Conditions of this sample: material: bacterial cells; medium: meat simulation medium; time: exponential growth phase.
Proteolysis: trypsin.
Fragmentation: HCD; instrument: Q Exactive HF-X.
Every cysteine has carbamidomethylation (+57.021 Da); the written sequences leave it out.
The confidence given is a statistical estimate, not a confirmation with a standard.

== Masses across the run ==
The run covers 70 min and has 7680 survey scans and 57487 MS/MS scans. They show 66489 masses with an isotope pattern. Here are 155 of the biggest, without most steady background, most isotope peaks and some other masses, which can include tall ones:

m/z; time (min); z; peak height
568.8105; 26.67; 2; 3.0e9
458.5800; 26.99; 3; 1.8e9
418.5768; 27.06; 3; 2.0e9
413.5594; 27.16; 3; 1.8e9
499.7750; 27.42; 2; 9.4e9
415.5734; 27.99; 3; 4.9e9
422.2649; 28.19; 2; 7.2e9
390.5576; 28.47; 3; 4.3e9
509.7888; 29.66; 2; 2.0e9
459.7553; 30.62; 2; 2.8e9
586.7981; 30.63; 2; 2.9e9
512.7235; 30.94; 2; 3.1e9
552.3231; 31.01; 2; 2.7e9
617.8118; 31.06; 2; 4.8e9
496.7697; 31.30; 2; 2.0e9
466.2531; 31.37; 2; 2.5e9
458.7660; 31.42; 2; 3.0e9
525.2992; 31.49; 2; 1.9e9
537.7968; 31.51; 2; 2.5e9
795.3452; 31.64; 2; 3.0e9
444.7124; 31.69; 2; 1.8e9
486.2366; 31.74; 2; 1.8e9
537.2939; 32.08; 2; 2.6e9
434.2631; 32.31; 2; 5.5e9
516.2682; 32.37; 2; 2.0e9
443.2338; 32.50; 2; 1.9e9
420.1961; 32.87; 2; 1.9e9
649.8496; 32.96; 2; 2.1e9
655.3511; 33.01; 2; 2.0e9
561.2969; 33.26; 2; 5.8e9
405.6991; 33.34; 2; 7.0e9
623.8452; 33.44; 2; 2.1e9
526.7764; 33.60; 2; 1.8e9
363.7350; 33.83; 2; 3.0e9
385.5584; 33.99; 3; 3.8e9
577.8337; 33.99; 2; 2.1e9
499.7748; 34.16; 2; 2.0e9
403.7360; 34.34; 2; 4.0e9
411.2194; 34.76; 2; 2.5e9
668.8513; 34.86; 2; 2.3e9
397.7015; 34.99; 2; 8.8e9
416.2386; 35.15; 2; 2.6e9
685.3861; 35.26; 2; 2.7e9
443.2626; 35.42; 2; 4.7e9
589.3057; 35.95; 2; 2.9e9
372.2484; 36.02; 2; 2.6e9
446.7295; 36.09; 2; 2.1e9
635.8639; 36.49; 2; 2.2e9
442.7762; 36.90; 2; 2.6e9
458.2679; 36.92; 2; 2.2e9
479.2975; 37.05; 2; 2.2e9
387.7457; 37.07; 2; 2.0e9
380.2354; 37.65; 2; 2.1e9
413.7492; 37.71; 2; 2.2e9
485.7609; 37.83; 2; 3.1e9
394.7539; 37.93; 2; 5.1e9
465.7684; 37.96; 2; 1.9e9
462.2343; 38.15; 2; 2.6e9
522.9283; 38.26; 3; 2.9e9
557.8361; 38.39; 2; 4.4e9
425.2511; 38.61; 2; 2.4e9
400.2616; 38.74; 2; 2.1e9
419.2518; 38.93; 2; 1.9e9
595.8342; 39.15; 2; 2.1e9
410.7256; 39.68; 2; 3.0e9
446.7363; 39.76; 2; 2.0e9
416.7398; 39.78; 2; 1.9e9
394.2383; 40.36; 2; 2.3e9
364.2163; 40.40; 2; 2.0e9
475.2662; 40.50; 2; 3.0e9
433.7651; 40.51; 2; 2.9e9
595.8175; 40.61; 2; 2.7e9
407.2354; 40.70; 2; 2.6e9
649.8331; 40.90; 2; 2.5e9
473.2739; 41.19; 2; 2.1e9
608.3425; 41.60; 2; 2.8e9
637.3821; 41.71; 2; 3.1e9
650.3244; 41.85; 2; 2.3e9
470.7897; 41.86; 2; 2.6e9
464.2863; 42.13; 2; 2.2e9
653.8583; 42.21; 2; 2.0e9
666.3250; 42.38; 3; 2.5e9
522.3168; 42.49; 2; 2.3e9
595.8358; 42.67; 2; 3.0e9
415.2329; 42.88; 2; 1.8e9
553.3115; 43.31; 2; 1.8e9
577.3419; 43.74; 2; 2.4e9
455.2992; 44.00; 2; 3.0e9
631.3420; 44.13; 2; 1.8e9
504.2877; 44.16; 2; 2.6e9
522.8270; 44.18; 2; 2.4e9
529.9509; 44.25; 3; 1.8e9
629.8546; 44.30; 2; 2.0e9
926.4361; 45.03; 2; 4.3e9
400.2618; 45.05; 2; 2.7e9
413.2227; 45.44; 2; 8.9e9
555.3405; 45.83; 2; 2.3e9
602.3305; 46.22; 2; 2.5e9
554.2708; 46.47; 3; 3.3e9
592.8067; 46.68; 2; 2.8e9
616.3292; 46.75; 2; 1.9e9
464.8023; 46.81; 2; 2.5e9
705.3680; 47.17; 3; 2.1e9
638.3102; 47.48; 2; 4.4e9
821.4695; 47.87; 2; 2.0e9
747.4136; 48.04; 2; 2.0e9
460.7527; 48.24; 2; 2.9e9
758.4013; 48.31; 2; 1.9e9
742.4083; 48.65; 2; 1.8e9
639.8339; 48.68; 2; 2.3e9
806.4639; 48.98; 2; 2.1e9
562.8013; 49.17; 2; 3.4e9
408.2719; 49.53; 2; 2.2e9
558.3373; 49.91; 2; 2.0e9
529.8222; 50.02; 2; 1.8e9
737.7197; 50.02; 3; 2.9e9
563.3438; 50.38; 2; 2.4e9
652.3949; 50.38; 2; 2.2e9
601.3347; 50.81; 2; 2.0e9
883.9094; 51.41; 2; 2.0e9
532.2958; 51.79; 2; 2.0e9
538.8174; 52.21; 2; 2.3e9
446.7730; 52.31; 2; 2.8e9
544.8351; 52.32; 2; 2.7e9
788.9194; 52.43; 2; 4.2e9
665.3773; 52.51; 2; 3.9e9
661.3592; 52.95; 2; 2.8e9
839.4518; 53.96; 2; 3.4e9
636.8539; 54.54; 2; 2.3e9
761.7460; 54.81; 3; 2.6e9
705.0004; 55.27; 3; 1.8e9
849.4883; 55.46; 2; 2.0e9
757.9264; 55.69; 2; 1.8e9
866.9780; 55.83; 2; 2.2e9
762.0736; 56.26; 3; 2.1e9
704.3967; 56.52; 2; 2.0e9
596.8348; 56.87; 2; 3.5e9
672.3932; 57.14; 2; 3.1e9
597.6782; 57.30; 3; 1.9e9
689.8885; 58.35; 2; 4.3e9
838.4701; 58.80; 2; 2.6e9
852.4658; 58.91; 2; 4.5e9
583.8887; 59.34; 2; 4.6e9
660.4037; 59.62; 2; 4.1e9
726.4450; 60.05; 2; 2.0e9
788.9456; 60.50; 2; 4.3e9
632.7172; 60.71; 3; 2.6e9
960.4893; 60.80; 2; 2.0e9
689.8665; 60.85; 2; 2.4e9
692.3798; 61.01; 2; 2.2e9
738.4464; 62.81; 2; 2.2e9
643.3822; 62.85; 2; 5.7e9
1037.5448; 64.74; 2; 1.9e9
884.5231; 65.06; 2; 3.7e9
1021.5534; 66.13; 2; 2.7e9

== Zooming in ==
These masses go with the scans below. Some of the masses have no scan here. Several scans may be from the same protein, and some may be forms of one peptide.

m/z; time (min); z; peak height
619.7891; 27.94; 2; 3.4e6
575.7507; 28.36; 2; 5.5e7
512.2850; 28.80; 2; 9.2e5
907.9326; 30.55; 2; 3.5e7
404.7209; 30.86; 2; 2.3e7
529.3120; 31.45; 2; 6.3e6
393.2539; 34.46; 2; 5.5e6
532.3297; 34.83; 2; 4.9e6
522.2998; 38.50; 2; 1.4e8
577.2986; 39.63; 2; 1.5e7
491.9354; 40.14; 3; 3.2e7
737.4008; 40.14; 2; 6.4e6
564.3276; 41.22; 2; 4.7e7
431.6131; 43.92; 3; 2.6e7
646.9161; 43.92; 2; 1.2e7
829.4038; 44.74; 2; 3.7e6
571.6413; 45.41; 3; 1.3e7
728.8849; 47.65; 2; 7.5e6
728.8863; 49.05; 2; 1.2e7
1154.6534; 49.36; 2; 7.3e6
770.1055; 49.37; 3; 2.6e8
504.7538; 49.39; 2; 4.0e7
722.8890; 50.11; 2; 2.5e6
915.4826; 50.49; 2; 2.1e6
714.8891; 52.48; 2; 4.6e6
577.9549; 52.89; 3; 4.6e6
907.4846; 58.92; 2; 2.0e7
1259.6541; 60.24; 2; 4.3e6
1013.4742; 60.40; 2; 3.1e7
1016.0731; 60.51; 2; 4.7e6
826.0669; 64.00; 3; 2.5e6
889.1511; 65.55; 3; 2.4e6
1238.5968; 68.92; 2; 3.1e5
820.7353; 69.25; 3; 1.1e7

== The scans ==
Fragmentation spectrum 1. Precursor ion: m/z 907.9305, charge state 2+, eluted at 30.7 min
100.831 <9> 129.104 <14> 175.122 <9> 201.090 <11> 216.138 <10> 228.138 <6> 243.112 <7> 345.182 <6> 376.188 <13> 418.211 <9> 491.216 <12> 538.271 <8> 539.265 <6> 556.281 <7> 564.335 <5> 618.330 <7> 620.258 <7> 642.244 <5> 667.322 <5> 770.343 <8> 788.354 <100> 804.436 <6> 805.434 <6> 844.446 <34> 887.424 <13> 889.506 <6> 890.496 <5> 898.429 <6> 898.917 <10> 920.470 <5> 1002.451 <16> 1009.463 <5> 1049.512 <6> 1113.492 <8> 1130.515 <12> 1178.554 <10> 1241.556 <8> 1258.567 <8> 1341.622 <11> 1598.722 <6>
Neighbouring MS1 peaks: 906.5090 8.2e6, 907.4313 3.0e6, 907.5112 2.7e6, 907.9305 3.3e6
Top candidate: EALNQQQDVPAEDGGDK as its M+1 isotope - 0.99
Source protein: Replication initiation control protein YabA (dnaH, A0A1D2L6U8)
Labelled peaks:
| m/z | ion |
|---|---|
| 129.104 | y1-H2O |
| 201.090 | b2 |
| 228.138 | internal LN |
| 243.112 | internal NQ |
| 376.188 | y4 |
| 491.216 | y5 |
| 538.271 | b5-H2O |
| 556.281 | b5 |
| 620.258 | y6 |
| 770.343 | y8-H2O |
| 788.354 | y8 |
| 887.424 | y9 |
| 898.429 | parent-H2O++ |
| 898.917 | parent-NH3++ |
| 1002.451 | y10 |
| 1113.492 | y11-NH3 |
| 1130.515 | y11 |
| 1241.556 | y12-NH3 |
| 1258.567 | y12 |

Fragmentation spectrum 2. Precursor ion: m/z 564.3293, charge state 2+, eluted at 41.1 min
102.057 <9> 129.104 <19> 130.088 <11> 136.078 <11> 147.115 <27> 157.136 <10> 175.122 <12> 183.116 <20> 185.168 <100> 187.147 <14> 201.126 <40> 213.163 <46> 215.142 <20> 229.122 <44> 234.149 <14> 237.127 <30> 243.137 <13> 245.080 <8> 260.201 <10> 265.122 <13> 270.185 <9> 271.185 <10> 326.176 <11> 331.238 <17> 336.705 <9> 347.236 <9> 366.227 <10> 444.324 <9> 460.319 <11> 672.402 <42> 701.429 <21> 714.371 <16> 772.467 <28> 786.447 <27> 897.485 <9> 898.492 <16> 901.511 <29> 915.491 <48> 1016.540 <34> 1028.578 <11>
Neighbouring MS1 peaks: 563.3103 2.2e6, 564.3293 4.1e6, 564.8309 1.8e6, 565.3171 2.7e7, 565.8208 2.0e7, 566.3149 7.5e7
Top candidate: VLENPDLISK - 0.99
Source protein: Flotillin-like protein FloA (yqfA, A0A1D2LVS8)
Labelled peaks:
| m/z | ion |
|---|---|
| 102.057 | immonium E |
| 129.104 | y1-H2O |
| 130.088 | y1-NH3 |
| 147.115 | y1 |
| 183.116 | internal IS-H2O |
| 185.168 | a2 |
| 201.126 | internal IS |
| 213.163 | b2 |
| 215.142 | internal LE-CO |
| 229.122 | internal DL |
| 234.149 | y2 |
| 243.137 | internal LE |
| 326.176 | internal PDL |
| 336.705 | y6++ |
| 347.236 | y3 |
| 460.319 | y4 |
| 672.402 | y6 |
| 786.447 | y7 |
| 897.485 | y8-H2O |
| 915.491 | y8 |
| 1028.578 | y9 |

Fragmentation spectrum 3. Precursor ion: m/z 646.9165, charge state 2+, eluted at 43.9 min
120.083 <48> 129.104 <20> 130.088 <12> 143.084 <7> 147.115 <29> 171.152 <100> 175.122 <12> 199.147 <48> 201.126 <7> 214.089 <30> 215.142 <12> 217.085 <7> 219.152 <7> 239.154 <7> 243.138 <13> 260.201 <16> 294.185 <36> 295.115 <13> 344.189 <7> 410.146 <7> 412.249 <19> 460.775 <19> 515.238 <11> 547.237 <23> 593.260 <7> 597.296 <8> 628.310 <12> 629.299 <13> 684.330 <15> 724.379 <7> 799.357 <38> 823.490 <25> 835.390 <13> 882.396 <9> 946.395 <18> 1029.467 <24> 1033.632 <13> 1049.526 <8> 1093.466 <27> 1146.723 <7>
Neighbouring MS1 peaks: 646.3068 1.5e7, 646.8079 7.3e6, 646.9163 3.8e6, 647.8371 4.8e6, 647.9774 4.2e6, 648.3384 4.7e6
Top candidate: VRPGSIVNPLIK - 0.90
Source protein: Flotillin-like protein FloA (yqfA, A0A1D2LVS8)
Labelled peaks:
| m/z | ion |
|---|---|
| 129.104 | y1-H2O |
| 130.088 | y1-NH3 |
| 147.115 | y1 |
| 239.154 | b2-NH3 |
| 260.201 | y2 |
| 412.249 | b8++ |
| 460.775 | b9++ |
| 823.490 | b8 |
| 1033.632 | b10 |
| 1146.723 | b11 |
Looks chimeric with: VVFM[+15.9949]DSSTDFK/2 at m/z 646.31, with b2 199.147, y2 294.185, y5 597.296, y6 684.330, y7 799.357, y8 946.395, y9 1093.466

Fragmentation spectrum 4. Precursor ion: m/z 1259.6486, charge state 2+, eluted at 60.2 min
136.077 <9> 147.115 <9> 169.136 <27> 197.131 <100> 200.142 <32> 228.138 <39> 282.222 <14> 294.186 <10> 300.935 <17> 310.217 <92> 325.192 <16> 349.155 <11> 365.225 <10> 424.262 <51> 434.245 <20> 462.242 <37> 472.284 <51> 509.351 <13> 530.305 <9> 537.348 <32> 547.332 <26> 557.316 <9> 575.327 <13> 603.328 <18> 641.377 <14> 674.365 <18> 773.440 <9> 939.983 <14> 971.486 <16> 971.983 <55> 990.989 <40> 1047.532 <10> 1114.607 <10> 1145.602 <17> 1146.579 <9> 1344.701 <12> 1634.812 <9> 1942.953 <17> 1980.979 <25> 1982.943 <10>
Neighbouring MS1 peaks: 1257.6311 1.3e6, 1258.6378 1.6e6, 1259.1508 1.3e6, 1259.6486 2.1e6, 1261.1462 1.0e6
Top candidate: AIGYGIPGETVDGNDM[+15.9949]VAVYLAFK as its M+2 isotope - 0.60; else AIGYGIPGETVDGN[+0.9840]DM[+15.9949]VAVYLAFK as its M+1 isotope - 0.20; else AIGYGIP[+15.9949]GETVDGNDMVAVYLAFK as its M+2 isotope - 0.05
Source protein: 2-oxoisovalerate dehydrogenase subunit alpha (bkdAA, A0A2X0QP21)
Labelled peaks (top candidate):
| m/z | ion |
|---|---|
| 136.077 | immonium Y |
| 147.115 | y1 |
| 294.186 | y2 |
| 365.225 | y3 |
| 434.245 | a5 |
| 462.242 | b5 |
| 547.332 | a6 |
| 557.316 | b6-H2O |
| 575.327 | b6 |
| 641.377 | y5 |
| 971.486 | y18++ |
| 971.983 | y18++ M+1 |
| 1047.532 | y20-H2O++ |
Looks chimeric with: NIPVIPSYGMTETAAQAVAMPLDK/2 at m/z 1259.14, with b2 228.138, b3 325.192, b4 424.262, y4 472.284, b5 537.348, y5 603.328, y6 674.365, y7 773.440, y11 1114.607, y13 1344.701, y19 1980.979

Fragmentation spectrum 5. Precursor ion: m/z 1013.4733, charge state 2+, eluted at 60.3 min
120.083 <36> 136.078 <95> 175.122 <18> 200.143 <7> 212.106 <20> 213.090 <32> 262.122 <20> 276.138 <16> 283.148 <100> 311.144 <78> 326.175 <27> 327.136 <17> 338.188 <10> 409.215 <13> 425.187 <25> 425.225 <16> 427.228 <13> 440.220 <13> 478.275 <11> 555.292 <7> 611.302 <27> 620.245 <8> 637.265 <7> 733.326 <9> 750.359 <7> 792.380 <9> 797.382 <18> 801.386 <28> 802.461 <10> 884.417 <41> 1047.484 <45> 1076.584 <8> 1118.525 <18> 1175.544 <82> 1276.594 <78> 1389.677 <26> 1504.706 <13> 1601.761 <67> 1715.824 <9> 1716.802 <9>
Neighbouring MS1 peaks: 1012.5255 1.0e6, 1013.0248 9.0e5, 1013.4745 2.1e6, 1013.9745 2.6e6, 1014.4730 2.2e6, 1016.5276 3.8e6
Top candidate: YFNPDLTGAYSWWSYR - 0.99
Source protein: Apurinic/apyrimidinic endonuclease (xth, A0A1D2LXK3)
Labelled peaks:
| m/z | ion |
|---|---|
| 120.083 | immonium F |
| 136.078 | immonium Y |
| 175.122 | y1 |
| 212.106 | internal NP |
| 213.090 | internal PD |
| 262.122 | internal FN |
| 283.148 | a2 |
| 311.144 | b2 |
| 326.175 | internal PDL |
| 327.136 | internal NPD |
| 338.188 | y2 |
| 425.187 | b3 |
| 425.225 | y3 |
| 427.228 | internal PDLT |
| 440.220 | internal NPDL |
| 611.302 | y4 |
| 620.245 | b5-NH3 |
| 637.265 | b5 |
| 733.326 | b6-NH3 |
| 750.359 | b6 |
| 792.380 | y13-H2O++ |
| 797.382 | y5 |
| 801.386 | y13++ |
| 884.417 | y6 |
| 1047.484 | y7 |
| 1118.525 | y8 |
| 1175.544 | y9 |
| 1276.594 | y10 |
| 1389.677 | y11 |
| 1504.706 | y12 |
| 1601.761 | y13 |

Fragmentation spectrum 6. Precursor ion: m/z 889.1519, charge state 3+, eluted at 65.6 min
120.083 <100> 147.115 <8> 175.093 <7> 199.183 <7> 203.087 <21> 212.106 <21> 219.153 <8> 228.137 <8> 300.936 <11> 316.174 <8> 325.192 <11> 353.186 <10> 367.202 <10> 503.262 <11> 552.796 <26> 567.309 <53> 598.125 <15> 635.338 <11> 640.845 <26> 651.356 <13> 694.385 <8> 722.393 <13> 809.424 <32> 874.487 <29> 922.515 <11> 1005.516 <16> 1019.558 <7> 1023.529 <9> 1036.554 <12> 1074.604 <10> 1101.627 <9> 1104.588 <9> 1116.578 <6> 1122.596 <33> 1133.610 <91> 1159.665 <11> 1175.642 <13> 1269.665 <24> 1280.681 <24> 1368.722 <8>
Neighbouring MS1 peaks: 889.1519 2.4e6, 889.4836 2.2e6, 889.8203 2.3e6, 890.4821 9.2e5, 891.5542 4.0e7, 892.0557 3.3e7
Top candidate: unassigned

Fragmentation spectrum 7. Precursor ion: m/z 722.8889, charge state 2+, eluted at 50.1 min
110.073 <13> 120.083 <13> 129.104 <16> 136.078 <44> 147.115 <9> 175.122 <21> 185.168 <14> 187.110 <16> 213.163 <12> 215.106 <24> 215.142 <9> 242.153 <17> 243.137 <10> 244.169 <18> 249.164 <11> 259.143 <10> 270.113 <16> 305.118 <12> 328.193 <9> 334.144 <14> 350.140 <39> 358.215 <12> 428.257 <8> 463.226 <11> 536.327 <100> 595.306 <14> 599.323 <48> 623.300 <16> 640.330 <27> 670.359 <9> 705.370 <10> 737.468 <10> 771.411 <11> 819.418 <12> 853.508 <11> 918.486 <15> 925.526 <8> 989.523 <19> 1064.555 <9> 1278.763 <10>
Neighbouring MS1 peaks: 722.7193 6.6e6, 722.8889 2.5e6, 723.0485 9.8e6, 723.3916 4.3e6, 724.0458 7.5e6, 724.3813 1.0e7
Top candidate: DVLQAVQM[+15.9949]SVNPK - 0.99
Source protein: Flotillin-like protein FloA (yqfA, A0A1D2LVS8)
Labelled peaks:
| m/z | ion |
|---|---|
| 129.104 | y1-H2O |
| 147.115 | y1 |
| 187.110 | a2 |
| 215.106 | b2 |
| 244.169 | y2 |
| 328.193 | b3 |
| 358.215 | y3 |
| 819.418 | y7 |
| 918.486 | y8 |
| 925.526 | y9-CH4SO |
| 989.523 | y9 |

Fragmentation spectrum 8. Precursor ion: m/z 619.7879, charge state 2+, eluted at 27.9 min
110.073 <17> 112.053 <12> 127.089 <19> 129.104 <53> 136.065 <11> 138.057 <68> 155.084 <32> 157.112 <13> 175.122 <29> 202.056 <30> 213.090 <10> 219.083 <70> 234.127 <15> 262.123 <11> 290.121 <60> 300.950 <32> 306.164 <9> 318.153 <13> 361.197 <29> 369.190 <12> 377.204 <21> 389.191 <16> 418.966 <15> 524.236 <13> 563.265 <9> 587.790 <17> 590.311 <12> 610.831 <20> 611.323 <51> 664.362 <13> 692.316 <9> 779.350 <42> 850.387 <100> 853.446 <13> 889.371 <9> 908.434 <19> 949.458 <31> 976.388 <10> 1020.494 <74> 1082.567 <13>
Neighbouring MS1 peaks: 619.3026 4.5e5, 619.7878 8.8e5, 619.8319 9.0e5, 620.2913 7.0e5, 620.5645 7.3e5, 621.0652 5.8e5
Top candidate: AM[+15.9949]AVASEQEMR - 0.99
Source protein: Flotillin-like protein FloA (yqfA, A0A1D2LVS8)
Labelled peaks:
| m/z | ion |
|---|---|
| 155.084 | b2-CH4SO |
| 157.112 | y1-H2O |
| 175.122 | y1 |
| 219.083 | b2 |
| 262.123 | a3 |
| 290.121 | b3 |
| 306.164 | y2 |
| 318.153 | internal M[+15.9949]AV |
| 361.197 | a4 |
| 389.191 | b4 |
| 563.265 | y4 |
| 587.790 | parent-CH4SO++ |
| 692.316 | y5 |
| 779.350 | y6 |
| 850.387 | y7 |
| 949.458 | y8 |
| 1020.494 | y9 |

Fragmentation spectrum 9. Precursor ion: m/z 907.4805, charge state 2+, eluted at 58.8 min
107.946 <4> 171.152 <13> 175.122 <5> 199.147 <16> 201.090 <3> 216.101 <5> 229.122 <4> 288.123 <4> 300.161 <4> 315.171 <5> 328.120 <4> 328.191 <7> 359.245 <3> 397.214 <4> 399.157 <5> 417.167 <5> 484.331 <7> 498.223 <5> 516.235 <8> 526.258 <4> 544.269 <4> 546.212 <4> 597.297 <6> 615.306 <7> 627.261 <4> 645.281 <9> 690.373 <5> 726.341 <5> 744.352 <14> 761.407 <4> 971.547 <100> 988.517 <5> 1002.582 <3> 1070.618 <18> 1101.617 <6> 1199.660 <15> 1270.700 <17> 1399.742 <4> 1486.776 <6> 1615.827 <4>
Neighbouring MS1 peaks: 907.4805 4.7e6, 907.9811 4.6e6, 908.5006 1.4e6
Top candidate: VVESEAEVPLAMAEALR - 0.90
Source protein: Flotillin-like protein FloA (yqfA, A0A1D2LVS8)
Labelled peaks:
| m/z | ion |
|---|---|
| 171.152 | a2 |
| 175.122 | y1 |
| 199.147 | b2 |
| 201.090 | internal EA |
| 229.122 | internal VE |
| 288.123 | internal SEA |
| 300.161 | internal AEV |
| 328.191 | b3 |
| 359.245 | y3 |
| 397.214 | b4-H2O |
| 417.167 | internal ESEA |
| 526.258 | b5-H2O |
| 544.269 | b5 |
| 597.297 | b6-H2O |
| 615.306 | b6 |
| 690.373 | y6 |
| 726.341 | b7-H2O |
| 744.352 | b7 |
| 761.407 | y7 |
| 971.547 | y9 |
| 1070.618 | y10 |
| 1199.660 | y11 |
| 1270.700 | y12 |
| 1399.742 | y13 |
| 1486.776 | y14 |
| 1615.827 | y15 |

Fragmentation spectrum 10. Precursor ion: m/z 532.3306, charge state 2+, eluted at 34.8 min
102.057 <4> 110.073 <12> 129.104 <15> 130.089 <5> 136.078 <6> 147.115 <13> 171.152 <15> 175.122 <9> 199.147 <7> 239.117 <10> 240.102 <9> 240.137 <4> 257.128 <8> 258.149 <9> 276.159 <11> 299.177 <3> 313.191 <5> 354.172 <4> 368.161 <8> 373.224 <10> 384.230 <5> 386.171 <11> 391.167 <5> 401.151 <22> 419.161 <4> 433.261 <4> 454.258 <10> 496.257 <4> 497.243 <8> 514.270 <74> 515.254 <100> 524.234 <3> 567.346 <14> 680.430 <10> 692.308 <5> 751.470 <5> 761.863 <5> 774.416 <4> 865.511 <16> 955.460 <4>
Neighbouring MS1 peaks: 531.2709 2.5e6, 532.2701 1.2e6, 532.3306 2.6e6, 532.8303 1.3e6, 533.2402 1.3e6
Top candidate: VVNALIAAHR - 0.99
Source protein: Flotillin-like protein FloA (yqfA, A0A1D2LVS8)
Labelled peaks:
| m/z | ion |
|---|---|
| 110.073 | immonium H |
| 171.152 | a2 |
| 175.122 | y1 |
| 199.147 | b2 |
| 299.177 | internal NAL |
| 313.191 | b3 |
| 384.230 | b4 |
| 433.261 | y8++ |
| 454.258 | y4 |
| 567.346 | y5 |
| 680.430 | y6 |
| 751.470 | y7 |
| 865.511 | y8 |

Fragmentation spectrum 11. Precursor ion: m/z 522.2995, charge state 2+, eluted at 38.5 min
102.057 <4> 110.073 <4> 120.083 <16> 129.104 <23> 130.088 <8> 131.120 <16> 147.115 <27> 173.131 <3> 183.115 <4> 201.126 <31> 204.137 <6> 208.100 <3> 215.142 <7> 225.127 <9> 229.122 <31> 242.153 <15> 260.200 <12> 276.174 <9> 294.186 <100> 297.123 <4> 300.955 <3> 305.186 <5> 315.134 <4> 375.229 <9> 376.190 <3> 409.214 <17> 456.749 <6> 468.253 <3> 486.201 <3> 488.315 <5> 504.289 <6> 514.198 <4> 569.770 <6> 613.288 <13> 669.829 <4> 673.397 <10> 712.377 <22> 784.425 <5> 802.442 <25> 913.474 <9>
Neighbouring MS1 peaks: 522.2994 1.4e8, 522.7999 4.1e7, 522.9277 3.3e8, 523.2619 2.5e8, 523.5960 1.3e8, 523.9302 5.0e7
Top candidate: LQEGQIDLK - 0.99
Source protein: Apurinic/apyrimidinic endonuclease (xth, A0A1D2LXK3)
Labelled peaks:
| m/z | ion |
|---|---|
| 102.057 | immonium E |
| 129.104 | y1-H2O |
| 130.088 | y1-NH3 |
| 147.115 | y1 |
| 225.127 | b2-NH3 |
| 242.153 | b2 |
| 260.200 | y2 |
| 297.123 | internal QEG-H2O |
| 315.134 | internal QEG |
| 375.229 | y3 |
| 456.749 | y8-H2O++ |
| 488.315 | y4 |
| 673.397 | y6 |
| 784.425 | y7-H2O |
| 802.442 | y7 |
| 913.474 | y8-NH3 |

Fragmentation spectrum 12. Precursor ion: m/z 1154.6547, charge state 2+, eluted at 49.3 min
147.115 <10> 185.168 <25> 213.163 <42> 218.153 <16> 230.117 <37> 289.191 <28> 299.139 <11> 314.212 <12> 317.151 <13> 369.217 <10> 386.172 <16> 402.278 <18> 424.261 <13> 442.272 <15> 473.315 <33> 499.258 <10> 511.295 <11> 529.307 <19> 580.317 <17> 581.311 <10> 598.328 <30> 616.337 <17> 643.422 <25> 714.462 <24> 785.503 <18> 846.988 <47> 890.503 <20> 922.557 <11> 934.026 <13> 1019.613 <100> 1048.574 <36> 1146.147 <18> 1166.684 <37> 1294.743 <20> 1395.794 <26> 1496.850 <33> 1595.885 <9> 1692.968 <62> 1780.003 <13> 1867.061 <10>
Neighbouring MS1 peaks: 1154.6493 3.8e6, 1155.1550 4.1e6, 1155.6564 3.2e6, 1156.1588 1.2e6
Top candidate: IVTQSSPVTTQFPHAAGIALAAK - 0.99
Source protein: 2-oxoisovalerate dehydrogenase subunit alpha (bkdAA, A0A2X0QP21)
Labelled peaks:
| m/z | ion |
|---|---|
| 147.115 | y1 |
| 185.168 | a2 |
| 213.163 | b2 |
| 218.153 | y2 |
| 230.117 | internal TQ |
| 289.191 | y3 |
| 299.139 | internal TQS-H2O |
| 314.212 | b3 |
| 317.151 | internal TQS |
| 402.278 | y4 |
| 424.261 | b4-H2O |
| 442.272 | b4 |
| 473.315 | y5 |
| 511.295 | b5-H2O |
| 529.307 | b5 |
| 598.328 | b6-H2O |
| 616.337 | b6 |
| 643.422 | y7 |
| 714.462 | y8 |
| 785.503 | y9 |
| 846.988 | y17++ |
| 890.503 | y18++ |
| 922.557 | y10 |
| 934.026 | y19++ |
| 1019.613 | y11 |
| 1048.574 | y21++ |
| 1146.147 | parent-NH3++ |
| 1166.684 | y12 |
| 1294.743 | y13 |
| 1395.794 | y14 |
| 1496.850 | y15 |
| 1692.968 | y17 |
| 1780.003 | y18 |

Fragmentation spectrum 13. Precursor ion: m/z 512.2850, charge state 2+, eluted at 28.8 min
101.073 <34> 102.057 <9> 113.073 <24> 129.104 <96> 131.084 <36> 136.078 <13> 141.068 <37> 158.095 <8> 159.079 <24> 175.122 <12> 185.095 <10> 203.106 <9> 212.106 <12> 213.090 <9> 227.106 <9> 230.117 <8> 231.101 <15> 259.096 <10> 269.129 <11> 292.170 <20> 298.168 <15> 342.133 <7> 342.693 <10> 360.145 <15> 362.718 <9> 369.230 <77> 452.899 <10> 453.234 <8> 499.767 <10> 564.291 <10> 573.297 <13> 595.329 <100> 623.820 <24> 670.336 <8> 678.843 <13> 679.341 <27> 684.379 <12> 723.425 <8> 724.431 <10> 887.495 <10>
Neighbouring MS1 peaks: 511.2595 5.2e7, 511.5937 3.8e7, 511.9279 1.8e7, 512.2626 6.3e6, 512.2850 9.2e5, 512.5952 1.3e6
Top candidate: EPLPQNTPK - 0.90
Source protein: DUF2140 domain-containing protein (CNY62_10925, A0A291KI10)
Labelled peaks:
| m/z | ion |
|---|---|
| 102.057 | a1 |
| 227.106 | b2 |
| 342.693 | y6++ |
| 679.341 | b6 |
| 684.379 | y6 |

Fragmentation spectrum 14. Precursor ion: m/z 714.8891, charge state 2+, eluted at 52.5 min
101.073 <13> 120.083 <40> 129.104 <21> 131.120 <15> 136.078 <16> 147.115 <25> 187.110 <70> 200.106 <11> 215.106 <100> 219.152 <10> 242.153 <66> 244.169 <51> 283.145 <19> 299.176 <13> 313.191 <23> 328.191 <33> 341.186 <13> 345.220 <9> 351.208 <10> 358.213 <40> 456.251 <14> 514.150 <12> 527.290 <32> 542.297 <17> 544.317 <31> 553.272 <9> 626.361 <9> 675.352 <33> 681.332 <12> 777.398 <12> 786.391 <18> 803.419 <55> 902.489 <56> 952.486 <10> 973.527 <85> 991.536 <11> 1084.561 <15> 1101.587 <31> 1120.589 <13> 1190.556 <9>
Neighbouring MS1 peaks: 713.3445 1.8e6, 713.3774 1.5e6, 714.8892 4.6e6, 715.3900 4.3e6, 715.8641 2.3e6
Against scan 7, this peptide measures about 16.00 Da lighter. Shared peaks include that scan's b2, b3, y1, y2 and y3. Shifted by that mass: scan 7's y7 to 803.419, y8 to 902.489, y9 to 973.527.
Top candidate: DVLQAVQMSVNPK - 0.99
Source protein: Flotillin-like protein FloA (yqfA, A0A1D2LVS8)
Labelled peaks:
| m/z | ion |
|---|---|
| 101.073 | immonium Q |
| 129.104 | y1-H2O |
| 147.115 | y1 |
| 187.110 | a2 |
| 200.106 | internal QA |
| 215.106 | b2 |
| 242.153 | internal LQ |
| 244.169 | y2 |
| 299.176 | internal QAV |
| 313.191 | internal LQA |
| 328.191 | b3 |
| 341.186 | y3-NH3 |
| 358.213 | y3 |
| 456.251 | b4 |
| 527.290 | b5 |
| 542.297 | y10-H2O++ |
| 544.317 | y5 |
| 626.361 | b6 |
| 675.352 | y6 |
| 786.391 | y7-NH3 |
| 803.419 | y7 |
| 902.489 | y8 |
| 973.527 | y9 |
| 1084.561 | y10-NH3 |
| 1101.587 | y10 |

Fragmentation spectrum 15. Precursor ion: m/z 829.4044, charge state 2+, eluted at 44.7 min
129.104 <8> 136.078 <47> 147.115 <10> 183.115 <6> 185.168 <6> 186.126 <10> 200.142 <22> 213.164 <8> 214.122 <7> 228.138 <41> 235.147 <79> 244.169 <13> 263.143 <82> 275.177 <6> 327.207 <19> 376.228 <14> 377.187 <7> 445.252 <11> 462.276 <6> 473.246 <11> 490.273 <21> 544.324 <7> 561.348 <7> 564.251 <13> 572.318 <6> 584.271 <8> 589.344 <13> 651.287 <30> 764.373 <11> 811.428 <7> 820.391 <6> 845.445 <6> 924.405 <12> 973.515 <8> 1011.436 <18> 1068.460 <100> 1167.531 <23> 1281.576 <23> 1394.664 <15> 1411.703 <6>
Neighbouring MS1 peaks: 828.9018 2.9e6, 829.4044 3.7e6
Top candidate: no peptide assigned

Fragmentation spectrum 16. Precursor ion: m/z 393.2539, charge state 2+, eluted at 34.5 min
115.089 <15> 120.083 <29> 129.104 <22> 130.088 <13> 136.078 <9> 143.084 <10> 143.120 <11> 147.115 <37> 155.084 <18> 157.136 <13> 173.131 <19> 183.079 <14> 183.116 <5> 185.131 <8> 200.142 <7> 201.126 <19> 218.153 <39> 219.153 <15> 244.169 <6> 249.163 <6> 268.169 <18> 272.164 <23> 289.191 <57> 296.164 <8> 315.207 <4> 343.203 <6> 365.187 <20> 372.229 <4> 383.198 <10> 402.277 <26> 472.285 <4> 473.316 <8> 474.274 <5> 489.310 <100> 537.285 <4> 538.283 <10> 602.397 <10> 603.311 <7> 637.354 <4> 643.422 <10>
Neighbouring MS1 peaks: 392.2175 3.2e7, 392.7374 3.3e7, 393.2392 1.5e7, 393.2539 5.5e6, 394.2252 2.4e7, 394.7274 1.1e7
Relative to scan 12, the neutral mass is about 1522.80 Da lighter. The peaks in common include scan 12's y1, y2, y3, y4, y5 and y7.
Top candidate: AAGIALAAK - 0.99
Source protein: 2-oxoisovalerate dehydrogenase subunit alpha (bkdAA, A0A2X0QP21)
Labelled peaks:
| m/z | ion |
|---|---|
| 115.089 | a2 |
| 129.104 | y1-H2O |
| 130.088 | y1-NH3 |
| 143.084 | b2 |
| 147.115 | y1 |
| 200.142 | y2-H2O |
| 201.126 | y2-NH3 |
| 218.153 | y2 |
| 272.164 | y3-NH3 |
| 289.191 | y3 |
| 402.277 | y4 |
| 473.316 | y5 |
| 643.422 | y7 |

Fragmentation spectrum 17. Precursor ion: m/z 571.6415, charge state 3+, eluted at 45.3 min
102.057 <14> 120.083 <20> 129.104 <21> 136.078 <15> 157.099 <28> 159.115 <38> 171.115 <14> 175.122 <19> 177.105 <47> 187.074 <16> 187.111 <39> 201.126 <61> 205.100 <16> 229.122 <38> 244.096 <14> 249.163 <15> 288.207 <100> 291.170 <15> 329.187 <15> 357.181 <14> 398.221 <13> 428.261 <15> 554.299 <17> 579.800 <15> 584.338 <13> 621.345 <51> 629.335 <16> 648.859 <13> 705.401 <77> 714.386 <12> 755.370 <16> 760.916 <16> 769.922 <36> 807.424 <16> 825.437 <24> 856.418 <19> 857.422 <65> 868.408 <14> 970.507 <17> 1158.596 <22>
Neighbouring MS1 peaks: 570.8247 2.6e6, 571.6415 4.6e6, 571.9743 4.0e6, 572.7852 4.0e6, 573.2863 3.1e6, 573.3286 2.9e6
Top candidate: VGEGIVSTIGSSVEHNK - 0.99
Source protein: Flotillin-like protein FloA (yqfA, A0A1D2LVS8)
Labelled peaks:
| m/z | ion |
|---|---|
| 102.057 | immonium E |
| 129.104 | a2 |
| 157.099 | b2 |
| 244.096 | internal GEG |
| 357.181 | y6++ |
| 398.221 | y3 |
| 579.800 | y11++ |
| 629.335 | y12++ |
| 714.386 | y14++ |
| 807.424 | y16++ |
| 857.422 | y8 |
| 970.507 | y9 |
| 1158.596 | y11 |

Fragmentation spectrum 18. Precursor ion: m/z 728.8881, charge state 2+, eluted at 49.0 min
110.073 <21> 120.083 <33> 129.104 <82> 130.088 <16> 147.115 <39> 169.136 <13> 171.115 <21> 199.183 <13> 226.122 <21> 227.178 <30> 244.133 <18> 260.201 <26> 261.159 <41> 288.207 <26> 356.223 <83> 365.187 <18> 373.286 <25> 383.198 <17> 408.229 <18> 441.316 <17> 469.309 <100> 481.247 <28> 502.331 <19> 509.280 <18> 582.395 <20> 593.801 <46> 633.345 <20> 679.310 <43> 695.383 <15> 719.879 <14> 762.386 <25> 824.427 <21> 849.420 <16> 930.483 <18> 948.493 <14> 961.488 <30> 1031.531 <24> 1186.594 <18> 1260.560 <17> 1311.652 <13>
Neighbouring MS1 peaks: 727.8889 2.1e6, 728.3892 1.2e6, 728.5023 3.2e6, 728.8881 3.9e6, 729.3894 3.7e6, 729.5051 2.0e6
Top candidate: [-17.0265]-QLASLHESVTFNK - 0.99
Source protein: UPF0358 protein BTBSAS_30079 (ylaN, A0A1D2LHW6)
Labelled peaks:
| m/z | ion |
|---|---|
| 110.073 | immonium H |
| 120.083 | immonium F |
| 129.104 | y1-H2O |
| 130.088 | y1-NH3 |
| 147.115 | y1 |
| 244.133 | y2-NH3 |
| 261.159 | y2 |
| 365.187 | b4-H2O |
| 383.198 | b4 |
| 408.229 | y3 |
| 481.247 | y8++ |
| 509.280 | y4 |
| 633.345 | b6 |
| 695.383 | y6 |
| 719.879 | parent-H2O++ |
| 762.386 | b7 |
| 824.427 | y7 |
| 849.420 | b8 |
| 930.483 | b9-H2O |
| 948.493 | b9 |
| 961.488 | y8 |
| 1031.531 | b10-H2O |

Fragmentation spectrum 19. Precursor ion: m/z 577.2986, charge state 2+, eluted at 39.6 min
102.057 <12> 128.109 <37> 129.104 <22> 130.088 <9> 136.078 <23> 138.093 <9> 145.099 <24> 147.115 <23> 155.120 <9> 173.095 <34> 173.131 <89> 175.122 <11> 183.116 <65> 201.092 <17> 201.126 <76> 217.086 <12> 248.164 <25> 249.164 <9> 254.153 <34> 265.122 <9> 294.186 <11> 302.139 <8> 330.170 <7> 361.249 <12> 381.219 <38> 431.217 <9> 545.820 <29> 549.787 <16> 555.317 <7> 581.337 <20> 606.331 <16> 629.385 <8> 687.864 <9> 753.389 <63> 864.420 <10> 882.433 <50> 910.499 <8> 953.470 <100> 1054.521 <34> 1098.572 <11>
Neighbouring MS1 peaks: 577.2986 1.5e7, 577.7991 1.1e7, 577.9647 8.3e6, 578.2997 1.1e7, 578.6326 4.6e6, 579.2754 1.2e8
Top candidate: VTAEGDSISFK - 0.99
Source protein: DUF2140 domain-containing protein (CNY62_10925, A0A291KI10)
Labelled peaks:
| m/z | ion |
|---|---|
| 102.057 | immonium E |
| 129.104 | y1-H2O |
| 130.088 | y1-NH3 |
| 145.099 | internal TA-CO |
| 147.115 | y1 |
| 173.095 | internal TA |
| 173.131 | a2 |
| 183.116 | b2-H2O |
| 201.126 | b2 |
| 254.153 | b3-H2O |
| 294.186 | y2 |
| 302.139 | internal TAE |
| 381.219 | y3 |
| 581.337 | y5 |
| 753.389 | y7 |
| 864.420 | y8-H2O |
| 882.433 | y8 |
| 953.470 | y9 |
| 1054.521 | y10 |

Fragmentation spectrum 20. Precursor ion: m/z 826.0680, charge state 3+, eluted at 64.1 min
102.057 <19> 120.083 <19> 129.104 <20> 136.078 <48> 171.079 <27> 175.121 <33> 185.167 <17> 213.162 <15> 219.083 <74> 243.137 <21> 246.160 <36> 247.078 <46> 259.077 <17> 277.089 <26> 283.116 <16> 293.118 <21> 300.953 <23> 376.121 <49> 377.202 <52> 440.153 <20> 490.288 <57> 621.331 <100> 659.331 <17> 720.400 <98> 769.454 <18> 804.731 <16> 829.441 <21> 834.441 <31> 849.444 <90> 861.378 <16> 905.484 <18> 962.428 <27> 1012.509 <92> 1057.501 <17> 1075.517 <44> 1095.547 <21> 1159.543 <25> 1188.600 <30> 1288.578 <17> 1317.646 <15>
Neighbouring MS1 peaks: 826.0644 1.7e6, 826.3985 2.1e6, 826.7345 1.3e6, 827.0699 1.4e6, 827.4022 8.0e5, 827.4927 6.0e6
Top candidate: DMELDKETLLEM[+15.9949]YEVMLMAR - 0.99
Source protein: 2-oxoisovalerate dehydrogenase subunit alpha (bkdAA, A0A2X0QP21)
Labelled peaks:
| m/z | ion |
|---|---|
| 102.057 | immonium E |
| 136.078 | immonium Y |
| 175.121 | y1 |
| 219.083 | a2 |
| 243.137 | internal EL |
| 246.160 | y2 |
| 247.078 | b2 |
| 259.077 | internal EM[+15.9949]-H2O |
| 277.089 | internal EM[+15.9949] |
| 293.118 | internal YE |
| 376.121 | b3 |
| 377.202 | y3 |
| 440.153 | internal EM[+15.9949]Y |
| 490.288 | y4 |
| 621.331 | y5 |
| 659.331 | b11++ |
| 720.400 | y6 |
| 804.731 | parent-CH4SO+++ |
| 849.444 | y7 |
| 861.378 | b7 |
| 962.428 | b8 |
| 1012.509 | y8 |
| 1057.501 | b9-H2O |
| 1075.517 | b9 |
| 1095.547 | y9-CH4SO |
| 1159.543 | y9 |
| 1188.600 | b10 |
| 1317.646 | b11 |

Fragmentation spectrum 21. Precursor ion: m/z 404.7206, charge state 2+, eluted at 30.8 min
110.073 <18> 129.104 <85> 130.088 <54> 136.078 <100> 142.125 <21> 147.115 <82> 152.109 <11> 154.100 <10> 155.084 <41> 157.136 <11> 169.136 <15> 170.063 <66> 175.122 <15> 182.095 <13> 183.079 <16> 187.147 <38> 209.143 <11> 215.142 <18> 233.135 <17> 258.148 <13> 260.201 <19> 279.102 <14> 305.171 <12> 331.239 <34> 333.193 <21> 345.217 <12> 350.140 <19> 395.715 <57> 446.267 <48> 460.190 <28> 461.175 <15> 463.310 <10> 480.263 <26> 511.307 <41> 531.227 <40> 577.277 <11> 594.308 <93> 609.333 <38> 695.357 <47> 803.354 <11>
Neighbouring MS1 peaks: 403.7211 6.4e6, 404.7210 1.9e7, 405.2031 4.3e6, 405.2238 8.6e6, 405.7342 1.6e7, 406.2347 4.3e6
Top candidate: QAYDALK - 0.99
Source protein: UPF0358 protein BTBSAS_30079 (ylaN, A0A1D2LHW6)
Labelled peaks:
| m/z | ion |
|---|---|
| 129.104 | y1-H2O |
| 130.088 | y1-NH3 |
| 136.078 | immonium Y |
| 147.115 | y1 |
| 182.095 | b2-H2O |
| 183.079 | b2-NH3 |
| 260.201 | y2 |
| 279.102 | internal YD |
| 305.171 | y5++ |
| 331.239 | y3 |
| 350.140 | internal AYD |
| 395.715 | parent-H2O++ |
| 446.267 | y4 |
| 460.190 | b4-H2O |
| 461.175 | b4-NH3 |
| 531.227 | b5-H2O |
| 609.333 | y5 |

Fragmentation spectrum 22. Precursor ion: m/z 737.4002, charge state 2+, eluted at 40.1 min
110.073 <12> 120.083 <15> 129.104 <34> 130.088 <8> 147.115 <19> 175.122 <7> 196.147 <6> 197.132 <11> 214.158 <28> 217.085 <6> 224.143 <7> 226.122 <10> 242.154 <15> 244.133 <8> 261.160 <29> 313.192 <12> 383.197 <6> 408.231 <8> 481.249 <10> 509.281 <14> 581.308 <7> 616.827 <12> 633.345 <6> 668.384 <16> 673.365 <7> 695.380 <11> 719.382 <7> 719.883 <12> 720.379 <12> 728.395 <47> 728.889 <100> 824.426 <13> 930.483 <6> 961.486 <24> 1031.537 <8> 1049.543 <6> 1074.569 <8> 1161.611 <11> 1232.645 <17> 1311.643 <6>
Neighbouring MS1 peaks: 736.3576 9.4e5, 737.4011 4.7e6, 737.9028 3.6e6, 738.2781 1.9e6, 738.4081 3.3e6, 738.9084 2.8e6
Against scan 18, this peptide measures about 17.02 Da heavier. Recurring here: that scan's y1, y2, y3, y4, y6, y7, y8 and y8++.
Top candidate: QLASLHESVTFNK - 0.99
Source protein: UPF0358 protein BTBSAS_30079 (ylaN, A0A1D2LHW6)
Labelled peaks:
| m/z | ion |
|---|---|
| 110.073 | immonium H |
| 120.083 | immonium F |
| 129.104 | y1-H2O |
| 130.088 | y1-NH3 |
| 147.115 | y1 |
| 214.158 | a2 |
| 217.085 | internal ES |
| 224.143 | b2-H2O |
| 242.154 | b2 |
| 244.133 | y2-NH3 |
| 261.160 | y2 |
| 313.192 | b3 |
| 383.197 | b4-NH3 |
| 408.231 | y3 |
| 481.249 | y8++ |
| 509.281 | y4 |
| 581.308 | y10++ |
| 616.827 | y11++ |
| 633.345 | b6-NH3 |
| 673.365 | y12++ |
| 695.380 | y6 |
| 728.395 | parent-H2O++ |
| 728.889 | parent-NH3++ |
| 824.426 | y7 |
| 961.486 | y8 |
| 1049.543 | b10-NH3 |
| 1074.569 | y9 |
| 1161.611 | y10 |
| 1232.645 | y11 |

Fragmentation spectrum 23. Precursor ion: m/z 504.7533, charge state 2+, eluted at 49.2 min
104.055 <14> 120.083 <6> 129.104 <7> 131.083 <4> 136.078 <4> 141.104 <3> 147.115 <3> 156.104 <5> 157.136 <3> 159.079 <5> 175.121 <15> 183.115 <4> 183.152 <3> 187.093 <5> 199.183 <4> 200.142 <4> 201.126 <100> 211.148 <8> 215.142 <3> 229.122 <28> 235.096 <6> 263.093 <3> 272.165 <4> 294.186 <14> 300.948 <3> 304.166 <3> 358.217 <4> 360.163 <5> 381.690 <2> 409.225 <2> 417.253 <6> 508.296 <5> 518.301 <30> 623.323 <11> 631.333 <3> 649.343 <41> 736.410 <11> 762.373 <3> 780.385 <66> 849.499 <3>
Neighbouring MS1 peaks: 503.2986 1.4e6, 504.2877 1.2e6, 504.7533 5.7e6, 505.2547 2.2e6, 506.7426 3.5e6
Top candidate: DIMMTLER - 0.99
Source protein: UPF0358 protein BTBSAS_30079 (ylaN, A0A1D2LHW6)
Labelled peaks:
| m/z | ion |
|---|---|
| 104.055 | immonium M |
| 175.121 | y1 |
| 201.126 | a2 |
| 215.142 | internal TL |
| 229.122 | b2 |
| 235.096 | internal MM-CO |
| 263.093 | internal MM |
| 304.166 | y2 |
| 360.163 | b3 |
| 381.690 | y6-H2O++ |
| 417.253 | y3 |
| 518.301 | y4 |
| 631.333 | y5-H2O |
| 649.343 | y5 |
| 762.373 | y6-H2O |
| 780.385 | y6 |

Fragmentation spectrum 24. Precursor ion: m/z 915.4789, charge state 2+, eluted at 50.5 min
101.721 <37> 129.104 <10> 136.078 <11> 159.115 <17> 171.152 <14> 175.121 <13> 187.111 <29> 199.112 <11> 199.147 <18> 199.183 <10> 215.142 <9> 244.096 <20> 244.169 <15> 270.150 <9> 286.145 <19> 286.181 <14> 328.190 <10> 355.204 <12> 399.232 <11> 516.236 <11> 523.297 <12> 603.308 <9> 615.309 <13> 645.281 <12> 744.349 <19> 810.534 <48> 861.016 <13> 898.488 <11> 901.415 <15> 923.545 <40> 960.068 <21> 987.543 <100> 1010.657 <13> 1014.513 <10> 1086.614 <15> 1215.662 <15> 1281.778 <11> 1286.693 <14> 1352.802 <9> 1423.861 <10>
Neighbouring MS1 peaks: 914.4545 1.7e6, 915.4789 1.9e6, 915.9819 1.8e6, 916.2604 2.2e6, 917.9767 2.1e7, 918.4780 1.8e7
Relative to scan 9, the neutral mass is about 16.00 Da heavier. The peaks in common include that scan's b2, b3, b6, b7 and y1. Moved by the same mass: that scan's y9 to 987.543, y10 to 1086.614, y11 to 1215.662, y12 to 1286.693.
Top candidate: VVESEAEVPLAM[+15.9949]AEALR - 0.90
Source protein: Flotillin-like protein FloA (yqfA, A0A1D2LVS8)
Labelled peaks:
| m/z | ion |
|---|---|
| 171.152 | a2 |
| 175.121 | y1 |
| 199.147 | b2 |
| 328.190 | b3 |
| 615.309 | b6 |
| 744.349 | b7 |
| 923.545 | y9-CH4SO |
| 987.543 | y9 |
| 1086.614 | y10 |
| 1215.662 | y11 |
| 1286.693 | y12 |

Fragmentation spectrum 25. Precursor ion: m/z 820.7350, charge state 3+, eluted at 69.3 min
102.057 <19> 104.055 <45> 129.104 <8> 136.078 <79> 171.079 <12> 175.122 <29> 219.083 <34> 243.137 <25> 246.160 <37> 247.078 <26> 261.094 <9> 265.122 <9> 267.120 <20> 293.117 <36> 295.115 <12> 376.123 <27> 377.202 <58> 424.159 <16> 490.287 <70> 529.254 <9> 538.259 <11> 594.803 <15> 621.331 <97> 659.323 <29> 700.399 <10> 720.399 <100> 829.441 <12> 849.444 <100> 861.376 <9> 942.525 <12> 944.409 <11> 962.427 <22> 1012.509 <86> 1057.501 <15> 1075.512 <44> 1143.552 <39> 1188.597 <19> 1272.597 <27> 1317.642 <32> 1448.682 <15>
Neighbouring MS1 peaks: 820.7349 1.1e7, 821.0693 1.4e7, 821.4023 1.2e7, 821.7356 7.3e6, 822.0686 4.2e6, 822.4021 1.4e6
Compared with scan 20, the neutral mass is about 16.00 Da lighter. Shared peaks include that scan's y1, y2, y3, y4, y5, y6, y7 and y8. Shifted by that mass: scan 20's y9 to 1143.552.
Top candidate: DMELDKETLLEMYEVMLMAR - 0.99
Source protein: 2-oxoisovalerate dehydrogenase subunit alpha (bkdAA, A0A2X0QP21)
Labelled peaks:
| m/z | ion |
|---|---|
| 102.057 | immonium E |
| 104.055 | immonium M |
| 136.078 | immonium Y |
| 175.122 | y1 |
| 219.083 | a2 |
| 243.137 | internal EL |
| 246.160 | y2 |
| 247.078 | b2 |
| 261.094 | internal ME |
| 265.122 | internal YE-CO |
| 267.120 | internal MY-CO |
| 293.117 | internal YE |
| 295.115 | internal MY |
| 376.123 | b3 |
| 377.202 | y3 |
| 424.159 | internal EMY |
| 490.287 | y4 |
| 529.254 | b9-H2O++ |
| 538.259 | b9++ |
| 594.803 | b10++ |
| 621.331 | y5 |
| 659.323 | b11++ |
| 720.399 | y6 |
| 849.444 | y7 |
| 861.376 | b7 |
| 944.409 | b8-H2O |
| 962.427 | b8 |
| 1012.509 | y8 |
| 1057.501 | b9-H2O |
| 1075.512 | b9 |
| 1143.552 | y9 |
| 1188.597 | b10 |
| 1272.597 | y10 |
| 1317.642 | b11 |
| 1448.682 | b12 |

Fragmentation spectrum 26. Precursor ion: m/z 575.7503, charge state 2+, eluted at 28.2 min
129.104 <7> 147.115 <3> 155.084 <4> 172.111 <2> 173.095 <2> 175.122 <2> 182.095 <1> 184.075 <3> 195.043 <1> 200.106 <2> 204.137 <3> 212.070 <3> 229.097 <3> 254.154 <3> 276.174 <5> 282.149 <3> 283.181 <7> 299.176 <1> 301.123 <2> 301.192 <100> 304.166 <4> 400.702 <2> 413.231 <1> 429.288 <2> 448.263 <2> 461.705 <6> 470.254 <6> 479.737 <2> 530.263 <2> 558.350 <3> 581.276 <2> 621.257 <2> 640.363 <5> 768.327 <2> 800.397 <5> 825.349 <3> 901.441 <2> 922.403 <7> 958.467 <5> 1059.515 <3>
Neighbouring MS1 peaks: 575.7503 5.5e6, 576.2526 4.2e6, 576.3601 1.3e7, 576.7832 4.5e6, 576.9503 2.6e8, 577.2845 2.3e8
Top candidate: NNPGFSDDER - 0.90
Source protein: Apurinic/apyrimidinic endonuclease (xth, A0A1D2LXK3)
Labelled peaks:
| m/z | ion |
|---|---|
| 175.122 | y1 |
| 212.070 | b2-NH3 |
| 229.097 | b2 |
| 304.166 | y2 |
| 461.705 | y8++ |
| 621.257 | y5 |
| 768.327 | y6 |
| 825.349 | y7 |
| 922.403 | y8 |

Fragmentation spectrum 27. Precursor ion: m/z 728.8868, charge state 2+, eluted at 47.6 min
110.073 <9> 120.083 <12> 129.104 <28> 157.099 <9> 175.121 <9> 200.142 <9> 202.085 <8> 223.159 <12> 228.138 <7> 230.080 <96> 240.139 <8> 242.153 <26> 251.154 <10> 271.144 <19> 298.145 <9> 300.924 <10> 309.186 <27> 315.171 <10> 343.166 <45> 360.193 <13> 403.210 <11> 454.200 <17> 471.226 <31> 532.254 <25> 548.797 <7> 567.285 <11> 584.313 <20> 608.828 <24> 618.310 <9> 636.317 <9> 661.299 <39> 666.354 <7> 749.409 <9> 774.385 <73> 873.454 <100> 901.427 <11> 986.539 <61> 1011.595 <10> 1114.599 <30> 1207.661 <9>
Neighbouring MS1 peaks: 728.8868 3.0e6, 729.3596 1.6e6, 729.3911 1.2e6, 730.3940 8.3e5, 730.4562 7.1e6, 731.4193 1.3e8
Top candidate: DNLQIVLEENNR - 0.99
Source protein: Replication initiation control protein YabA (dnaH, A0A1D2L6U8)
Labelled peaks:
| m/z | ion |
|---|---|
| 175.121 | y1 |
| 200.142 | internal NL-CO |
| 202.085 | a2 |
| 228.138 | internal NL |
| 230.080 | b2 |
| 242.153 | internal LQ |
| 315.171 | a3 |
| 343.166 | b3 |
| 403.210 | y3 |
| 454.200 | b4-NH3 |
| 471.226 | b4 |
| 532.254 | y4 |
| 548.797 | y9-H2O++ |
| 567.285 | b5-NH3 |
| 584.313 | b5 |
| 661.299 | y5 |
| 666.354 | b6-NH3 |
| 774.385 | y6 |
| 873.454 | y7 |
| 986.539 | y8 |
| 1114.599 | y9 |

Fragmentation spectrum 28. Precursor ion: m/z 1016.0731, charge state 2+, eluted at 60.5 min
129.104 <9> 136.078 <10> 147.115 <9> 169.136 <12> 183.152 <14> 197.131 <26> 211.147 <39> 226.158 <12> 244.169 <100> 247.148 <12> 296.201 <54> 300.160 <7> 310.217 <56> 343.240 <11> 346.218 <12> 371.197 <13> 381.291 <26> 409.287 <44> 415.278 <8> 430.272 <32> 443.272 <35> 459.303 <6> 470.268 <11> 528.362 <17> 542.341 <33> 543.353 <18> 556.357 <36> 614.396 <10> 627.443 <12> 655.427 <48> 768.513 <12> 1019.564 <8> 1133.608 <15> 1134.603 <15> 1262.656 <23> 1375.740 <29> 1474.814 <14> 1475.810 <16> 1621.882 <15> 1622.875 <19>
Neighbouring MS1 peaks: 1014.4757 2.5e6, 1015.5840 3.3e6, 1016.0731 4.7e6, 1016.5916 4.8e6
Top candidate: LPVVFVIENNQYAISVPK as its M+1 isotope - 0.90
Source protein: 2-oxoisovalerate dehydrogenase subunit alpha (bkdAA, A0A2X0QP21)
Labelled peaks:
| m/z | ion |
|---|---|
| 129.104 | y1-H2O |
| 136.078 | immonium Y |
| 147.115 | y1 |
| 169.136 | internal PV-CO |
| 183.152 | a2 |
| 197.131 | internal PV |
| 211.147 | b2 |
| 226.158 | y2-H2O |
| 244.169 | y2 |
| 247.148 | internal VF |
| 296.201 | internal PVV |
| 310.217 | b3 |
| 343.240 | y3 |
| 346.218 | internal VVF |
| 381.291 | a4 |
| 409.287 | b4 |
| 430.272 | y4 |
| 443.272 | internal PVVF |
| 459.303 | internal VFVI |
| 528.362 | a5 |
| 542.341 | internal PVVFV |
| 543.353 | y5 |
| 556.357 | b5 |
| 614.396 | y6 |
| 655.427 | b6 |
| 768.513 | b7 |
| 1019.564 | y9 |
| 1133.608 | y10 |
| 1134.603 | y10 M+1 |
| 1262.656 | y11 |
| 1375.740 | y12 |
| 1474.814 | y13 |
| 1475.810 | y13 M+1 |
| 1621.882 | y14 |
| 1622.875 | y14 M+1 |

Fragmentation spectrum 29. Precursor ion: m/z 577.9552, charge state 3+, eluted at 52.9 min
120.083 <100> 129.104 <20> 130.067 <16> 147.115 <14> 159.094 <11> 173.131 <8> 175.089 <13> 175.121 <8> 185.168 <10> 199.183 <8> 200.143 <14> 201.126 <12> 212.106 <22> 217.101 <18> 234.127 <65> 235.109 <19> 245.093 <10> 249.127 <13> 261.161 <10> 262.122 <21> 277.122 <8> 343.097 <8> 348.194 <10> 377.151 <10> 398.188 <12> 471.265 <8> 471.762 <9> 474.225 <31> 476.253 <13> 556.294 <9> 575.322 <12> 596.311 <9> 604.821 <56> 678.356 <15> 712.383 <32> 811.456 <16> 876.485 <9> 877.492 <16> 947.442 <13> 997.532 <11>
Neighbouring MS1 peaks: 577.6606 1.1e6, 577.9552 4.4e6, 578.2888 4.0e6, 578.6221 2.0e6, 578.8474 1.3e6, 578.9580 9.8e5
Top candidate: NFDFPNWVHVQSNK - 0.99
Source protein: DUF2140 domain-containing protein (CNY62_10925, A0A291KI10)
Labelled peaks:
| m/z | ion |
|---|---|
| 120.083 | immonium F |
| 129.104 | y1-H2O |
| 147.115 | y1 |
| 159.094 | immonium W |
| 212.106 | internal PN |
| 234.127 | a2 |
| 245.093 | b2-NH3 |
| 261.161 | y2 |
| 262.122 | b2 |
| 348.194 | y3 |
| 377.151 | b3 |
| 398.188 | internal PNW |
| 476.253 | y4 |
| 556.294 | y9++ |
| 575.322 | y5 |
| 596.311 | y10-NH3++ |
| 604.821 | y10++ |
| 678.356 | y11++ |
| 712.383 | y6 |
| 811.456 | y7 |
| 997.532 | y8 |

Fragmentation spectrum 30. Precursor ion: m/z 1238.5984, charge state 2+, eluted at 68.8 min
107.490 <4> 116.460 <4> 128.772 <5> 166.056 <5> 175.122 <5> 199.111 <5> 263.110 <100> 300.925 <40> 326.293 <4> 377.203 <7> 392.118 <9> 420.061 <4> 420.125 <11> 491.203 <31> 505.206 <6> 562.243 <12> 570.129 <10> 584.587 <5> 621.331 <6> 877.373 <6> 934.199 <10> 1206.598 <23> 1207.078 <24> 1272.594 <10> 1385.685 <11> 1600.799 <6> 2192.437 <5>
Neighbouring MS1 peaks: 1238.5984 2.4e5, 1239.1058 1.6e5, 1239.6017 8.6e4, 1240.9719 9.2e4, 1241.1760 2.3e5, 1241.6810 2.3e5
The same neutral mass as scan 20, in a different charge state, but 5 min later. A modification may sit on another residue here, which would move the fragments between the two sites. Recurring here: scan 20's y1, y3 and y5.
Top candidate: DM[+15.9949]ELDKETLLEMYEVMLMAR - 0.90
Source protein: 2-oxoisovalerate dehydrogenase subunit alpha (bkdAA, A0A2X0QP21)
Labelled peaks:
| m/z | ion |
|---|---|
| 175.122 | y1 |
| 377.203 | y3 |
| 392.118 | b3 |
| 505.206 | b4 |
| 621.331 | y5 |
| 877.373 | b7 |
| 1206.598 | parent-CH4SO++ |
| 1272.594 | y10 |
| 1385.685 | y11 |

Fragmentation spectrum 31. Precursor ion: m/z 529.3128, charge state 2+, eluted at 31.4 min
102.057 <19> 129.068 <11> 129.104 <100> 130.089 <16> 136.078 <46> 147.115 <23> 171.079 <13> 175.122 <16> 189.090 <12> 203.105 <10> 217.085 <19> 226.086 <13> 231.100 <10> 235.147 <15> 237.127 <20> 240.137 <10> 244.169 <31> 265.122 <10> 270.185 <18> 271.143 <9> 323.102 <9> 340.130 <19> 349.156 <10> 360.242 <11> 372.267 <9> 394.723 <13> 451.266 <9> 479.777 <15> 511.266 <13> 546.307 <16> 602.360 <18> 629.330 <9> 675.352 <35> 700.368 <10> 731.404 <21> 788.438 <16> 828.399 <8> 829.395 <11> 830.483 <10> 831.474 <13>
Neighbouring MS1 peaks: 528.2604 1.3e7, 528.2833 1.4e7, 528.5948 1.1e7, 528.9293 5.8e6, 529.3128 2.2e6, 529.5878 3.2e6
Top candidate: VGLIEADKGR - 0.99
Source protein: UPF0358 protein BTBSAS_30079 (ylaN, A0A1D2LHW6)
Labelled peaks:
| m/z | ion |
|---|---|
| 102.057 | immonium E |
| 129.104 | a2 |
| 175.122 | y1 |
| 270.185 | b3 |
| 360.242 | y3 |
| 394.723 | y7++ |
| 451.266 | y8++ |
| 479.777 | y9++ |
| 546.307 | y5 |
| 675.352 | y6 |
| 788.438 | y7 |

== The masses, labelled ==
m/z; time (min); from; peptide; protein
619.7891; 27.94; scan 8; AM[+15.9949]AVASEQEMR; yqfA
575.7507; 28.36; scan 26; NNPGFSDDER; xth
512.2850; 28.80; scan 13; EPLPQNTPK; DUF2140 domain-containing protein (A0A291KI10)
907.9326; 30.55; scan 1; EALNQQQDVPAEDGGDK as its M+1 isotope; dnaH
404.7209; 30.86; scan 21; QAYDALK; ylaN
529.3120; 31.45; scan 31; VGLIEADKGR; ylaN
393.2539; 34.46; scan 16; AAGIALAAK; bkdAA
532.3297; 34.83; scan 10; VVNALIAAHR; yqfA
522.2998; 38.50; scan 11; LQEGQIDLK; xth
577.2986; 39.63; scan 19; VTAEGDSISFK; DUF2140 domain-containing protein (A0A291KI10)
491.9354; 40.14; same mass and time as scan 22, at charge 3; QLASLHESVTFNK; ylaN
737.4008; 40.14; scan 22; QLASLHESVTFNK; ylaN
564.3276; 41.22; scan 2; VLENPDLISK; yqfA
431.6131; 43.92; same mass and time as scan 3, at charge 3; VRPGSIVNPLIK; yqfA
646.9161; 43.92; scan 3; VRPGSIVNPLIK; yqfA
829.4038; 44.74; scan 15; unknown; -
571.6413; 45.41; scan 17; VGEGIVSTIGSSVEHNK; yqfA
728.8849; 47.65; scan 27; DNLQIVLEENNR; dnaH
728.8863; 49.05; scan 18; [-17.0265]-QLASLHESVTFNK; ylaN
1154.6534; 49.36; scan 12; IVTQSSPVTTQFPHAAGIALAAK; bkdAA
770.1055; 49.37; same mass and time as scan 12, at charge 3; IVTQSSPVTTQFPHAAGIALAAK; bkdAA
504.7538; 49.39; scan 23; DIMMTLER; ylaN
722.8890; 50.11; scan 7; DVLQAVQM[+15.9949]SVNPK; yqfA
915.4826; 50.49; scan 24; VVESEAEVPLAM[+15.9949]AEALR; yqfA
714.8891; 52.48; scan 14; DVLQAVQMSVNPK; yqfA
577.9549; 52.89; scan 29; NFDFPNWVHVQSNK; DUF2140 domain-containing protein (A0A291KI10)
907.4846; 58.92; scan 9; VVESEAEVPLAMAEALR; yqfA
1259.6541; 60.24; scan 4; AIGYGIPGETVDGNDM[+15.9949]VAVYLAFK as its M+2 isotope (modification uncertain); bkdAA
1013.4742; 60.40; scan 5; YFNPDLTGAYSWWSYR; xth
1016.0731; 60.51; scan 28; LPVVFVIENNQYAISVPK as its M+1 isotope; bkdAA
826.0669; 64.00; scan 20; DMELDKETLLEM[+15.9949]YEVMLMAR; bkdAA
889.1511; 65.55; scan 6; unknown; -
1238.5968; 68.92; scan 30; DM[+15.9949]ELDKETLLEMYEVMLMAR; bkdAA
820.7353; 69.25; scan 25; DMELDKETLLEMYEVMLMAR; bkdAA

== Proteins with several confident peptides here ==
- Scans 1 and 27: 2 peptides of Replication initiation control protein YabA (dnaH, A0A1D2L6U8). These scans cover residues 29-40 and 50-66 of its 122 residues.
- Scans 2, 3, 7, 8, 9, 10, 14, 17 and 24: 7 peptides of Flotillin-like protein FloA (yqfA, A0A1D2LVS8). These scans cover residues 57-68, 94-103, 122-134, 179-205, 259-269 and 279-295 of its 335 residues.
- Scans 4, 12, 16, 20, 25, 28 and 30: 5 peptides of 2-oxoisovalerate dehydrogenase subunit alpha (bkdAA, A0A2X0QP21). These scans cover residues 15-34, 125-147, 181-198 and 211-234 of its 343 residues.
- Scans 5, 11 and 26: 3 peptides of Apurinic/apyrimidinic endonuclease (xth, A0A1D2LXK3). These scans cover residues 38-46, 162-171 and 188-203 of its 251 residues.
- Scans 13, 19 and 29: 3 peptides of DUF2140 domain-containing protein (CNY62_10925, A0A291KI10). These scans cover residues 49-57, 87-97 and 149-162 of its 201 residues.
- Scans 18, 21, 22, 23 and 31: 4 peptides of UPF0358 protein BTBSAS_30079 (ylaN, A0A1D2LHW6). These scans cover residues 10-16 and 62-92 of its 92 residues.